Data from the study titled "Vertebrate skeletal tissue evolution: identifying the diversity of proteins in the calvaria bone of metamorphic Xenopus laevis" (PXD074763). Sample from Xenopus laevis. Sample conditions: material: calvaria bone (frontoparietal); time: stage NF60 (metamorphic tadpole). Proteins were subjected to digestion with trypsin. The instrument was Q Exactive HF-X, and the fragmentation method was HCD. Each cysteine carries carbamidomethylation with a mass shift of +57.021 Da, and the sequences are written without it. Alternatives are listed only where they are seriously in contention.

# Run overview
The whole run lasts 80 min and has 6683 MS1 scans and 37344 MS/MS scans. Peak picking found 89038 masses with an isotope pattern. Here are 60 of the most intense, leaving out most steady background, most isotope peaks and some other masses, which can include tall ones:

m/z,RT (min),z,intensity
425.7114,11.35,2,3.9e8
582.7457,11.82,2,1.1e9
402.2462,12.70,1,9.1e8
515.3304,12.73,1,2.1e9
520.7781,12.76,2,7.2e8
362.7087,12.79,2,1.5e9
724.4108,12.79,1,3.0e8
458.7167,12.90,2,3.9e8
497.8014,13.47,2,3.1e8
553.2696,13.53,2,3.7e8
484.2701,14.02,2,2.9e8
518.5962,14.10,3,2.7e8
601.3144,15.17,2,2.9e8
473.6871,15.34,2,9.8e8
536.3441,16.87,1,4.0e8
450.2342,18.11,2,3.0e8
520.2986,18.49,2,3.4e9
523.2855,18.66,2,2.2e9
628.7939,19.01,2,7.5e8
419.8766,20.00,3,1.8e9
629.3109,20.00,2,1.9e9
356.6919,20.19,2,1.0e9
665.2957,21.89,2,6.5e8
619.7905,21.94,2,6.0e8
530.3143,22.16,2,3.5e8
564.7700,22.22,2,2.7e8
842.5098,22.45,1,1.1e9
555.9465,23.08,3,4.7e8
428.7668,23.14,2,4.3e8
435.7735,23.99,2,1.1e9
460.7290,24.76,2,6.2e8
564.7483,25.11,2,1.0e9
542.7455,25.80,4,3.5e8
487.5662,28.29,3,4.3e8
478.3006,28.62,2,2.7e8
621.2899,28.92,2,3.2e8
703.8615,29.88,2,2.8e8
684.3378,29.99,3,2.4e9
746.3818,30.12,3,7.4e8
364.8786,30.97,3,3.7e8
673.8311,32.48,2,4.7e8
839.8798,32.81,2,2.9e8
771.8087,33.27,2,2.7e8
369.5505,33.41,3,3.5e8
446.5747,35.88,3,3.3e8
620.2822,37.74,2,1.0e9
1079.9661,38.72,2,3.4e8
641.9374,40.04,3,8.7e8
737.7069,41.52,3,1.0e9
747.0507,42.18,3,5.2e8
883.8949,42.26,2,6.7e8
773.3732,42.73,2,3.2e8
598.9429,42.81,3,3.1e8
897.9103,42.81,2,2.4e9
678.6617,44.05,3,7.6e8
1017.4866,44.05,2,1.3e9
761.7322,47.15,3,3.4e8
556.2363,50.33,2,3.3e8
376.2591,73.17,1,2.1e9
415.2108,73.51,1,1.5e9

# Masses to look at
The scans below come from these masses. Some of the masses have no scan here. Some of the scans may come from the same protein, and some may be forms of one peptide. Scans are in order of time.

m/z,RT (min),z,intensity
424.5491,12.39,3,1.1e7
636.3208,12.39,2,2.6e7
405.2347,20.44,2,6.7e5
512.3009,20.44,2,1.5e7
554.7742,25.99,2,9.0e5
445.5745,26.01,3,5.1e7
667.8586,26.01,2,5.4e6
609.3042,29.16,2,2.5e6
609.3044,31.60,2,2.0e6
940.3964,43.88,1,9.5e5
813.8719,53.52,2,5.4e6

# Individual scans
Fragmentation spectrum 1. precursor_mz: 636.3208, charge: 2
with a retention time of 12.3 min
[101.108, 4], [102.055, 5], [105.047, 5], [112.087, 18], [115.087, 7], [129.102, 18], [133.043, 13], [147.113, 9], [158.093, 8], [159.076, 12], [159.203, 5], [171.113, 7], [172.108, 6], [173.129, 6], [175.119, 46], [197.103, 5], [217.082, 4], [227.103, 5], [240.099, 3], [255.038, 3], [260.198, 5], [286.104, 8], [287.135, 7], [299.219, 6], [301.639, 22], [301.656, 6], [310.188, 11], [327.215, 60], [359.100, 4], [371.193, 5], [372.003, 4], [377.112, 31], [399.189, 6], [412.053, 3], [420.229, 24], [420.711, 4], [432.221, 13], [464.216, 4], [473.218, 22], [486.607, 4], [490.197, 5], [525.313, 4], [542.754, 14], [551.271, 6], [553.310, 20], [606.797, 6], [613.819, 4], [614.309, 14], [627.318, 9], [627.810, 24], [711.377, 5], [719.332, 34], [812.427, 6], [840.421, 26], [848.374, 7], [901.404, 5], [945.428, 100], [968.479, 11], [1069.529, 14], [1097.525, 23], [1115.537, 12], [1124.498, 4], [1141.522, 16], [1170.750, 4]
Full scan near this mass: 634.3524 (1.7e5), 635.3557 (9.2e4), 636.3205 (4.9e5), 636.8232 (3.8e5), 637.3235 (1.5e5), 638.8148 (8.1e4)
Peak annotations: y1 +R 175.119; y3 +QE 432.221; y6 +GTE 719.332; y7 +E 848.374; y8 +P 945.428; y8^2 473.218; y9^2 +R 551.271; b2 +IG 171.113; b3 +R 327.215; b5 +PE 553.310; b7 +GT 711.377; b8 +E 840.421; b8^2 420.711; b9 +Q 968.479; b10 +E 1097.525; y1-NH3 158.093; y2-NH3 287.135; y8-H2O^2 464.216; y9-NH3^2 542.754; y10-NH3 1141.522; b3-NH3 310.188; a3 299.219; a5 525.313; a8 812.427; a10 1069.529; prec-H2O^2 627.318; prec-NH3^2 627.810; GT internal 159.076; PE internal 227.103; Imm-E 102.055; Imm-R-NH3 112.087
Proposed peptide: IGRPEGTEQER
Reliability: 0.99

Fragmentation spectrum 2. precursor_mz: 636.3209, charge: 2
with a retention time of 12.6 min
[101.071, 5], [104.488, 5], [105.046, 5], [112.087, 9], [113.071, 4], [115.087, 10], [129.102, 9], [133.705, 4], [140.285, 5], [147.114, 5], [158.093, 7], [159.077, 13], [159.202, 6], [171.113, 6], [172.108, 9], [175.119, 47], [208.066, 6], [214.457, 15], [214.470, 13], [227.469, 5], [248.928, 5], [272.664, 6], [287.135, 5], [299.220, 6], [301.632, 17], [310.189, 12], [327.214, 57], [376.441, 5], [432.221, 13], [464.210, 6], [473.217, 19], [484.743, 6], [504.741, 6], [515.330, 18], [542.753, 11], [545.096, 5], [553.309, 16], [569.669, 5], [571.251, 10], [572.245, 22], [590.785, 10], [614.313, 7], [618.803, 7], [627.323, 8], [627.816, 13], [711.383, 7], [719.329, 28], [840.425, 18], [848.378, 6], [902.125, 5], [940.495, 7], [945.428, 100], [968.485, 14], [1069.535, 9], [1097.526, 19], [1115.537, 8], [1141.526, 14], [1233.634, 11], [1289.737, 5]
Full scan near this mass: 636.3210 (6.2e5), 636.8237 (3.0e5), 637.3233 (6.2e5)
The same precursor as scan 1 and at about the same time. The peaks in common include scan 1's b9, b10, y1, y3, y6, y7, y8 and y8^2.
Peak annotations: y1 +R 175.119; y3 +QE 432.221; y6 +GTE 719.329; y7 +E 848.378; y8 +P 945.428; y8^2 473.217; b2 +IG 171.113; b3 +R 327.214; b5 +PE 553.309; b7 +GT 711.383; b8 +E 840.425; b9 +Q 968.485; b9^2 484.743; b10 +E 1097.526; y1-NH3 158.093; y2-NH3 287.135; y8-H2O^2 464.210; y9-NH3^2 542.753; y10-NH3 1141.526; b3-NH3 310.189; a3 299.220; a10 1069.535; prec-H2O^2 627.323; prec-NH3^2 627.816; GT internal 159.077; Imm-Q 101.071; Imm-R-NH3 112.087
Proposed peptide: IGRPEGTEQER
Reliability: 0.99

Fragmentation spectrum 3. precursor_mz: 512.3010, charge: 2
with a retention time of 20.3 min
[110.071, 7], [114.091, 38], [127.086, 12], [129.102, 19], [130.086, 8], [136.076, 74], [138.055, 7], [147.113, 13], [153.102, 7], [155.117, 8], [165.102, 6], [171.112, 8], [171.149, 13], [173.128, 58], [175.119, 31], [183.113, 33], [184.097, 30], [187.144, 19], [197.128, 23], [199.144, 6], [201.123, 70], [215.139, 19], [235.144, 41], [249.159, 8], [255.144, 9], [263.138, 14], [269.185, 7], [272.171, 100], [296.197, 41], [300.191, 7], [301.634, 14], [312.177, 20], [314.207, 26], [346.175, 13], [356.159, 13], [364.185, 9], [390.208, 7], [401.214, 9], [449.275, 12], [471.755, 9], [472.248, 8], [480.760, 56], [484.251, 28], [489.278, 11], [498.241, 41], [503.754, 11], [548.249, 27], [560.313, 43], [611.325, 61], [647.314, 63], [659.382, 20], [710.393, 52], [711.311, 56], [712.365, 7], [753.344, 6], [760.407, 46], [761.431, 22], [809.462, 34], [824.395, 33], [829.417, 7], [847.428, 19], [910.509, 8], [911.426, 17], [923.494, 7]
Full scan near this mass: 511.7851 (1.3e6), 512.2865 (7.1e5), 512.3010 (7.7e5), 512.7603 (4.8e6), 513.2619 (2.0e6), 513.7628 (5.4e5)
Peak annotations: y1 +R 175.119; y2 +H 312.177; y4 +GE 498.241; y5 +L 611.325; y6 +V 710.393; y7 +V 809.462; y8 +T 910.509; b2 +LT 215.139; b3 +V 314.207; b2-H2O 197.128; b3-H2O 296.197; a2 187.144; TVV internal 300.191; Imm-H 110.071
Proposed peptide: LTVVLGEHR
Reliability: 0.99
Another precursor seems to contribute: VYTVAVTNR, 2+, precursor 511.78. Ions: b2 263.138; b3 364.185; y3 390.208; y4 489.278; y5 560.313; y6 659.382; y8 923.494

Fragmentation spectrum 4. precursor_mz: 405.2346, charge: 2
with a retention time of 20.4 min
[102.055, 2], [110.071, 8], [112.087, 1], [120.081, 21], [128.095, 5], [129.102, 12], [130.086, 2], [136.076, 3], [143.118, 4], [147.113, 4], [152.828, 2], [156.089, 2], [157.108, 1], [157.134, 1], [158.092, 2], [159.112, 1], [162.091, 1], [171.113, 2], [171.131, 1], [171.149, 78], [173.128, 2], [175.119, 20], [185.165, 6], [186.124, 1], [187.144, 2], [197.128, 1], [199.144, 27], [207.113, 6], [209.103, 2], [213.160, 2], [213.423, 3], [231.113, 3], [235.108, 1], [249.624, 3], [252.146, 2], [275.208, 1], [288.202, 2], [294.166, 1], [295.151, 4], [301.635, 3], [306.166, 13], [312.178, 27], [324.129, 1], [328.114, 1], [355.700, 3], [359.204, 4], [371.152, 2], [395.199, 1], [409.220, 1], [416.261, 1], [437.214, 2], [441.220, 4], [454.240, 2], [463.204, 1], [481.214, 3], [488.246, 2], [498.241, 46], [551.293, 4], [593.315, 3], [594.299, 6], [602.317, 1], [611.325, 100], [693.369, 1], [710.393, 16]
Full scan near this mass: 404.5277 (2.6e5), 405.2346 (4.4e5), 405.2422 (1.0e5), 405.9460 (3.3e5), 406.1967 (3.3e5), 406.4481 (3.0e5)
Relative to scan 3, the neutral mass is about 214.13 Da lighter. The two peak together, so the shorter may have broken off the longer in the ion source. Shared peaks include that scan's y1, y2, y4, y5 and y6.
Peak annotations: y1 +R 175.119; y2 +H 312.178; y3 +E 441.220; y4 +G 498.241; y4^2 249.624; y5 +L 611.325; y5^2 306.166; y6 +V 710.393; y6^2 355.700; b2 +VV 199.144; y1-H2O 157.108; y1-NH3 158.092; y2-H2O 294.166; y2-NH3 295.151; y4-NH3 481.214; y5-H2O 593.315; y5-NH3 594.299; y6-NH3 693.369; a2 171.149; LG-CO internal 143.118; LG internal 171.113; VL-CO internal 185.165; VL internal 213.160; GEH internal 324.129; LGEH internal 437.214; Imm-E 102.055; Imm-H 110.071; Imm-R-NH3 112.087
Proposed peptide: VVLGEHR
Reliability: 0.99

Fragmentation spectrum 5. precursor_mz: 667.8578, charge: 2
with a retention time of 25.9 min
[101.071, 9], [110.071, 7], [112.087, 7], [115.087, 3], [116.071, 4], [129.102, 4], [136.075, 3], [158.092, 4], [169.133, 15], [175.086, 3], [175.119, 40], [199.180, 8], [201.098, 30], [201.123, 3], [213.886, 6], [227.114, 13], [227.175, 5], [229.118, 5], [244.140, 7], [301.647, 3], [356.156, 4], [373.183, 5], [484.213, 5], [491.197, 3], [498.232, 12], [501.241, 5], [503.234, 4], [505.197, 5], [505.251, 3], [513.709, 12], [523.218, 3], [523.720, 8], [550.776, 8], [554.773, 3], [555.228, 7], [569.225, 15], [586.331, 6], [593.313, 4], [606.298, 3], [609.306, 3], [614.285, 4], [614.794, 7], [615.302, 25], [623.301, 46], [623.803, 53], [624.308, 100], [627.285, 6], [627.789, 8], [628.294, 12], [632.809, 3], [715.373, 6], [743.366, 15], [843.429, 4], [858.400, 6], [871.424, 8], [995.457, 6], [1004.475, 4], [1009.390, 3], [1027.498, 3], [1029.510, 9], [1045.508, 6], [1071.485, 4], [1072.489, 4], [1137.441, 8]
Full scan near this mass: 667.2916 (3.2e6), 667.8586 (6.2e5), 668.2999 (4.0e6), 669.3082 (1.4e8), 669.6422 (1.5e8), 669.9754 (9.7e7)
Peak annotations: y7 858.400; y8 +H 995.457; y8^2 498.232; y9^2 +I 554.773; b2 +II 227.175; y1-H2O 129.102; a2 199.180; Imm-Q 101.071; Imm-H 110.071; Imm-Y 136.075
Proposed peptide: IIIHEQYFGSK
Reliability: 0.90

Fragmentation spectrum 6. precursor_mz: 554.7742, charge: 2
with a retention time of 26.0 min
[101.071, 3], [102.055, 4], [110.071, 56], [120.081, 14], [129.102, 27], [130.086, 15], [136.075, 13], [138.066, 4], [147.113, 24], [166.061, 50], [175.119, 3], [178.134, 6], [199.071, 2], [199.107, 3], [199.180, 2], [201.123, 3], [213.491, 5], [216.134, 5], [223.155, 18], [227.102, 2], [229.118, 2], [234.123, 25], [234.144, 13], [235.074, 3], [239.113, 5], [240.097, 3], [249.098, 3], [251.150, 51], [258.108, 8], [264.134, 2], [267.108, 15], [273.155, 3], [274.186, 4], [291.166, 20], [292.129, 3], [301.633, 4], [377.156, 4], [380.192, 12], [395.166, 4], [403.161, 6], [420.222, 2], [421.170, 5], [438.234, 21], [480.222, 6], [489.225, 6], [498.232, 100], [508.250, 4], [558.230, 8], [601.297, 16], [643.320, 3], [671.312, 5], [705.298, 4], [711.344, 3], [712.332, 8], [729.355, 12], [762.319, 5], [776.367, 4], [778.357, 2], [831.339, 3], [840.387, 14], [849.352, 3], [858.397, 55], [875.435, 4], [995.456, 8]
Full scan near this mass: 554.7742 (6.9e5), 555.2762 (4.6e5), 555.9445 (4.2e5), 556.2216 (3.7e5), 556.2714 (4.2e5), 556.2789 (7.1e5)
Against scan 5, this peptide measures about 226.17 Da lighter. The two peak together, so the shorter may have broken off the longer in the ion source. Recurring here: that scan's y7, y8 and y8^2.
Peak annotations: y1 +K 147.113; y2 +S 234.144; y3 +G 291.166; y4 +F 438.234; y5 +Y 601.297; y6 +Q 729.355; y7 +E 858.397; y8 +H 995.456; y8^2 498.232; b2 +IH 251.150; b3 +E 380.192; b4 +Q 508.250; b5 +Y 671.312; y1-H2O 129.102; y1-NH3 130.086; y2-H2O 216.134; y3-H2O 273.155; y4-H2O 420.222; y6-H2O 711.344; y6-NH3 712.332; y7-H2O 840.387; y8-H2O^2 489.225; a2 223.155; a5 643.320; HE-CO internal 239.113; EQ-H2O internal 240.097; HE-H2O internal 249.098; EQ internal 258.108; QY-CO internal 264.134; HE internal 267.108; QY internal 292.129; HEQ-H2O internal 377.156; HEQ internal 395.166; EQY-H2O internal 403.161; EQY internal 421.170; HEQY internal 558.230; Imm-Q 101.071; Imm-E 102.055; Imm-H 110.071; Imm-F 120.081; Imm-Y 136.075
Proposed peptide: IHEQYFGSK
Reliability: 0.99

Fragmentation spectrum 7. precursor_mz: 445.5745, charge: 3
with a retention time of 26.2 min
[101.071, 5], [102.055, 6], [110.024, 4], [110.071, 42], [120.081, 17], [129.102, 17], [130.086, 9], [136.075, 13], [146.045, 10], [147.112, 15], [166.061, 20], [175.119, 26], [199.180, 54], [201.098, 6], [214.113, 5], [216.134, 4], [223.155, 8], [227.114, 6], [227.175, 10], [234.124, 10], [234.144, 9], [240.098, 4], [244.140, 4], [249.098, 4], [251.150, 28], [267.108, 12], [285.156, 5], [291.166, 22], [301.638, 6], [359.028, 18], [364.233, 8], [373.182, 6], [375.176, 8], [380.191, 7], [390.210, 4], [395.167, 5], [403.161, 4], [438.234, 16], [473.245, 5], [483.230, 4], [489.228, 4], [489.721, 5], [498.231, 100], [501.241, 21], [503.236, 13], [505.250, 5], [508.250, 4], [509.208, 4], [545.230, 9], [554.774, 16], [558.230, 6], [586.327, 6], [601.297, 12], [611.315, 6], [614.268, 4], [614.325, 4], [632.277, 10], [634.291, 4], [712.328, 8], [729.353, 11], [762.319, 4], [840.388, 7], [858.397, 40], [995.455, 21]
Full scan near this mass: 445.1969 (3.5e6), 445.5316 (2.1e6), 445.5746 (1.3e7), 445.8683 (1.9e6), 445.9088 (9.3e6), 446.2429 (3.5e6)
The same neutral mass as scan 5, in a different charge state and at about the same time. Recurring here: scan 5's b2, y7, y8, y8^2 and y9^2.
Peak annotations: y1 +K 147.112; y2 +S 234.144; y3 +G 291.166; y4 +F 438.234; y5 +Y 601.297; y6 +Q 729.353; y7 +E 858.397; y8 +H 995.455; y8^2 498.231; y9^2 +I 554.774; y10^2 +I 611.315; b2 +II 227.175; y1-H2O 129.102; y1-NH3 130.086; y2-H2O 216.134; y6-NH3 712.328; y7-H2O 840.388; y8-H2O^2 489.228; y8-NH3^2 489.721; a2 199.180; IH-CO internal 223.155; HE-H2O internal 249.098; IH internal 251.150; HE internal 267.108; IIH internal 364.233; IHE internal 380.191; HEQ internal 395.167; IHEQ internal 508.250; HEQY internal 558.230; Imm-Q 101.071; Imm-E 102.055; Imm-H 110.071; Imm-F 120.081; Imm-Y 136.075
Proposed peptide: IIIHEQYFGSK
Reliability: 0.99

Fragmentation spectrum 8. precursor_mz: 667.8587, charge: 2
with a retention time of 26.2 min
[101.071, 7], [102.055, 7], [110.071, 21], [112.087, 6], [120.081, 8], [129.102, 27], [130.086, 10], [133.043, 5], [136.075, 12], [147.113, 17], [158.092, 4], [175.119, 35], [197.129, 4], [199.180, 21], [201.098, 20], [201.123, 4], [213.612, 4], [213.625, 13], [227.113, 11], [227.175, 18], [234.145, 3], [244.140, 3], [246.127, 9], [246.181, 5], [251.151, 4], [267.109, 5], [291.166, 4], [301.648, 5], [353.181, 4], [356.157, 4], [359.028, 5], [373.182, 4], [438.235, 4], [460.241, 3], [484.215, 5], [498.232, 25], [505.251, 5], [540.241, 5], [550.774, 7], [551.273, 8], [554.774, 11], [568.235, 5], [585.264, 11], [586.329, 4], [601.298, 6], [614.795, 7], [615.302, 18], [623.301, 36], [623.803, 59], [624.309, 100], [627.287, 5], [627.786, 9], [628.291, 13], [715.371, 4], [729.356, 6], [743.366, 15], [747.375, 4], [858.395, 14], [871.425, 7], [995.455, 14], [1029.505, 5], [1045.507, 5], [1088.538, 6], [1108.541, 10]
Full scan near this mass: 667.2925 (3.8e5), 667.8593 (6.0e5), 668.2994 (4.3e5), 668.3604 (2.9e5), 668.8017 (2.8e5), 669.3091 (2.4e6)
Same neutral mass as scan 7, at another charge and at about the same time. Recurring here: scan 7's y3, y4, y5, y6, y7, y8, y8^2 and y9^2.
Peak annotations: y1 +K 147.113; y2 +S 234.145; y3 +G 291.166; y4 +F 438.235; y5 +Y 601.298; y6 +Q 729.356; y7 +E 858.395; y8 +H 995.455; y8^2 498.232; y9 +I 1108.541; y9^2 554.774; b2 +II 227.175; y1-H2O 129.102; y1-NH3 130.086; a2 199.180; EQYF internal 568.235; Imm-Q 101.071; Imm-E 102.055; Imm-H 110.071; Imm-F 120.081; Imm-Y 136.075
Proposed peptide: IIIHEQYFGSK
Reliability: 0.99

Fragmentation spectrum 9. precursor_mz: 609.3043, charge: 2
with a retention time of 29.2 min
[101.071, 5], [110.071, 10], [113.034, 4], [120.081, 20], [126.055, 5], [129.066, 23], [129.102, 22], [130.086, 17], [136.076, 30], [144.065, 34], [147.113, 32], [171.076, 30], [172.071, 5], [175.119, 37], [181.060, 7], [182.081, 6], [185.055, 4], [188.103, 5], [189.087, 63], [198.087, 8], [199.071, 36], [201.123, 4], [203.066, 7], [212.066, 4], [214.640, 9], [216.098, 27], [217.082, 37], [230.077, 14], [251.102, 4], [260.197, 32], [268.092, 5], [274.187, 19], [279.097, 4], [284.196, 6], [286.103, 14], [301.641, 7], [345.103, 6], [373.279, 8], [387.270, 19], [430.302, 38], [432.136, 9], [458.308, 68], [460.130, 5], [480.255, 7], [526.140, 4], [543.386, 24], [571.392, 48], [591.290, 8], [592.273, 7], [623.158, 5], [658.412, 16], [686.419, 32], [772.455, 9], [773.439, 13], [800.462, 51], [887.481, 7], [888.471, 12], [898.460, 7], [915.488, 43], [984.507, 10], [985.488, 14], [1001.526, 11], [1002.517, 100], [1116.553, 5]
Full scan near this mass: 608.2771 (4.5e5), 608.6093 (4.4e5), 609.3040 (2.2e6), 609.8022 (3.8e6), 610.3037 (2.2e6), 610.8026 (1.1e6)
Peak annotations: y1 +K 147.113; y2 +L 260.197; y3 +L 373.279; y4 +G 430.302; y5 +I 543.386; y6 +D 658.412; y7 +N[+0.9840] 773.439; y8 +D 888.471; y9 +N 1002.517; y10 +N 1116.553; b2 +TN 216.098; y1-H2O 129.102; y1-NH3 130.086; y9-H2O 984.507; y9-NH3 985.488; b2-H2O 198.087; b2-NH3 199.071; a2 188.103; IGL internal 284.196; NDN[+0.9840] internal 345.103; NDN[+0.9840]D internal 460.130
Proposed peptide: TNNDN[+0.9840]DIGLLK
Reliability: 0.85
Alternatives: TNN[+0.9840]DNDIGLLK [0.10]
The site of the modification is ambiguous.

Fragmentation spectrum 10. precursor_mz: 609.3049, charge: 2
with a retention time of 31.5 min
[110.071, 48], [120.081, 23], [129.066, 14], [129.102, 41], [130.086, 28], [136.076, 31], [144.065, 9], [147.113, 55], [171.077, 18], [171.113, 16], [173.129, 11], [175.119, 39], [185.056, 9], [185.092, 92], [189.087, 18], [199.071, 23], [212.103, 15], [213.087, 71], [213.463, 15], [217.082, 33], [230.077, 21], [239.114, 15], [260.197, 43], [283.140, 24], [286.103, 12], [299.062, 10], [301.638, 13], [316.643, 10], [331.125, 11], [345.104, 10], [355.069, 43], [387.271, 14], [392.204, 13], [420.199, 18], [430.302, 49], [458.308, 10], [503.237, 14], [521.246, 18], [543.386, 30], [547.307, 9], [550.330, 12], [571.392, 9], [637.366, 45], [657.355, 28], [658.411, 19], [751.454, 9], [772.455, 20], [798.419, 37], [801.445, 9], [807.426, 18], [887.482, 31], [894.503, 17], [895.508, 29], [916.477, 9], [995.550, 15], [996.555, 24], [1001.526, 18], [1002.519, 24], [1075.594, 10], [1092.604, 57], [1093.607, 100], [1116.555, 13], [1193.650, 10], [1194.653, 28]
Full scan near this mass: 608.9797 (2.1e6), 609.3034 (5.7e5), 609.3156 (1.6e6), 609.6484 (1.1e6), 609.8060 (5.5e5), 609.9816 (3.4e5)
Same precursor as scan 9, but 2 min later. A modification may sit on another residue here, which would move the fragments between the two sites. Recurring here: scan 9's y1, y2, y4, y5, y6 and y10.
Peak annotations: y1 +K 147.113; y2 +L 260.197; y4 +GL 430.302; y5 +I 543.386; y6 +D 658.411; y7 +N 772.455; y8 +D 887.482; y9 +N 1001.526; y10 +N[+0.9840] 1116.555; b2 +TN[+0.9840] 217.082; b3 +N 331.125; y1-H2O 129.102; y1-NH3 130.086; b2-H2O 199.071; a2 189.087; N[+0.9840]ND internal 345.104
Proposed peptide: TN[+0.9840]NDNDIGLLK
Reliability: 0.98

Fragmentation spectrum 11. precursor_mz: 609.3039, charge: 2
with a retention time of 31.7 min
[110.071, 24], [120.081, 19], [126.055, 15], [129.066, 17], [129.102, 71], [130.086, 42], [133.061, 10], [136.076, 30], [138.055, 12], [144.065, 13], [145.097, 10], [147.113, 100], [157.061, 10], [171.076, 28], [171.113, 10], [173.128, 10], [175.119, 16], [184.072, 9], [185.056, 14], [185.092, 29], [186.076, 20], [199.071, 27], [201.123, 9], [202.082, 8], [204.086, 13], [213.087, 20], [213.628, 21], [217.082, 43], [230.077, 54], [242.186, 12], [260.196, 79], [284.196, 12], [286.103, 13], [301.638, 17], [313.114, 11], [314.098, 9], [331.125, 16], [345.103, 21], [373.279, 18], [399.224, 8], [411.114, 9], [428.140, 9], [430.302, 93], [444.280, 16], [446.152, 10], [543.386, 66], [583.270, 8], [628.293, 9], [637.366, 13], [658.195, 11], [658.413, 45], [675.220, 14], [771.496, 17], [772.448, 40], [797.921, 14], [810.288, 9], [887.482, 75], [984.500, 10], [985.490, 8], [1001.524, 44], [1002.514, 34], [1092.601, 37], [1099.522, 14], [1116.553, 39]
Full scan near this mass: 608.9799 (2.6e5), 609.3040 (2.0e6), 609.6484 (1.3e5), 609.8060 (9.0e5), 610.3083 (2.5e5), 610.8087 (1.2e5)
The same precursor as scan 9, but 2 min later. A modification may sit on another residue here, which would move the fragments between the two sites. Shared peaks include scan 9's y1, y2, y3, y4, y5, y6 and y10.
Peak annotations: y1 +K 147.113; y2 +L 260.196; y3 +L 373.279; y4 +G 430.302; y5 +I 543.386; y6 +D 658.413; y7 +N 772.448; y8 +D 887.482; y9 +N 1001.524; y10 +N[+0.9840] 1116.553; b2 +TN[+0.9840] 217.082; b3 +N 331.125; b4 +D 446.152; b6 +ND 675.220; y1-H2O 129.102; y1-NH3 130.086; y2-H2O 242.186; y9-NH3 984.500; y10-NH3 1099.522; b2-H2O 199.071; b3-H2O 313.114; b3-NH3 314.098; b4-H2O 428.140; b6-NH3 658.195; IG internal 171.113; N[+0.9840]N-CO internal 202.082; N[+0.9840]N internal 230.077; IGL internal 284.196; N[+0.9840]ND internal 345.103; DIGL internal 399.224
Proposed peptide: TN[+0.9840]NDNDIGLLK
Reliability: 0.95

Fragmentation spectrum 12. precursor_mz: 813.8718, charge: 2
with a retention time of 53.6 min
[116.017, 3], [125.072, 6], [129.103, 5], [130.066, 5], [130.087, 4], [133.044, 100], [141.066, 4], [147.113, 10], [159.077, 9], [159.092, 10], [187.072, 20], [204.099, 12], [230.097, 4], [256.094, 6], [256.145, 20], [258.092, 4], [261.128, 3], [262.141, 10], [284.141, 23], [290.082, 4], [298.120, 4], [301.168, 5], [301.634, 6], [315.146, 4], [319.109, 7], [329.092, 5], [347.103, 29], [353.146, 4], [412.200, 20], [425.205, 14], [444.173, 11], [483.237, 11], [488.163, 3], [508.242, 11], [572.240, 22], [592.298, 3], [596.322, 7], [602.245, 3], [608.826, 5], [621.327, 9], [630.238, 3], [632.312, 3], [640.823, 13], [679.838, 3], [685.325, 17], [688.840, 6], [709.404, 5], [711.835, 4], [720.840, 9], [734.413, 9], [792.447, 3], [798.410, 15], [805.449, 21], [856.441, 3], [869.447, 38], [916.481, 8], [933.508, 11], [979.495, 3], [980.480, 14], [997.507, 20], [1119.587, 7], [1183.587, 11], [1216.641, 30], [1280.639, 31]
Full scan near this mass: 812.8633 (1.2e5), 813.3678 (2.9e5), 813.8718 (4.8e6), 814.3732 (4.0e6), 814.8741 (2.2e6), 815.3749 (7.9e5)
Peak annotations: y1 +K 147.113; y2 +D 262.141; y3 +Y 425.205; y4 +M[+15.9949] 572.240; y5 +L 685.325; y6 +L 798.410; y7 +A 869.447; y8 +Q 997.507; y9 +W 1183.587; y9^2 592.298; y10 +P 1280.639; y10^2 640.823; y11^2 +C 720.840; b2 +GE 187.072; b3 +C 347.103; b5 +PW 630.238; y1-H2O 129.103; y1-NH3 130.087; y4-CH4SO 508.242; y5-CH4SO 621.327; y6-CH4SO 734.413; y7-CH4SO 805.449; y8-CH4SO 933.508; y8-H2O 979.495; y8-NH3 980.480; y9-CH4SO 1119.587; y10-CH4SO 1216.641; y10-CH4SO^2 608.826; y10-NH3^2 632.312; y11-CH4SO^2 688.840; y11-H2O^2 711.835; b3-H2O 329.092; a2 159.077; a3 319.109; a5 602.245; CP-CO internal 230.097; PW-CO internal 256.145; CP internal 258.092; LM[+15.9949] internal 261.128; PW internal 284.141; EC internal 290.082; WQ internal 315.146; PWQ internal 412.200; CPW internal 444.173; PWQA internal 483.237; PWQAL internal 596.322; PWQALL internal 709.404; Imm-C(cam) 133.044; Imm-W 159.092
Proposed peptide: GECPWQALLM[+15.9949]YDK
Reliability: 0.99

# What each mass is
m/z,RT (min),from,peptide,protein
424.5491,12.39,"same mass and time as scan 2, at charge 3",IGRPEGTEQER,Coagulation factor VII (A0A974DIP7)
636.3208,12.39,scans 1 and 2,IGRPEGTEQER,Coagulation factor VII (A0A974DIP7)
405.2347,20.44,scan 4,VVLGEHR,Coagulation factor VII (A0A974DIP7)
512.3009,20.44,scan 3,LTVVLGEHR,Coagulation factor VII (A0A974DIP7)
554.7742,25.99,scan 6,IHEQYFGSK,Coagulation factor VII (A0A974DIP7)
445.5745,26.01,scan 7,IIIHEQYFGSK,Coagulation factor VII (A0A974DIP7)
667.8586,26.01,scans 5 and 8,IIIHEQYFGSK,Coagulation factor VII (A0A974DIP7)
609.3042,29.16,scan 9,TNNDN[+0.9840]DIGLLK (site uncertain),Coagulation factor VII (A0A974DIP7)
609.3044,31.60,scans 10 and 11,TN[+0.9840]NDNDIGLLK,Coagulation factor VII (A0A974DIP7)
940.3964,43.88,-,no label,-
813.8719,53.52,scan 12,GECPWQALLM[+15.9949]YDK,Coagulation factor VII (A0A974DIP7)

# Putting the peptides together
- Scans 1, 2, 3, 4, 5, 6, 7, 8, 9, 10, 11 and 12: 7 peptides of Coagulation factor VII (XELAEV_18015590mg, A0A974DIP7). These scans cover residues 221-233, 262-281 and 286-307 of its 452 residues.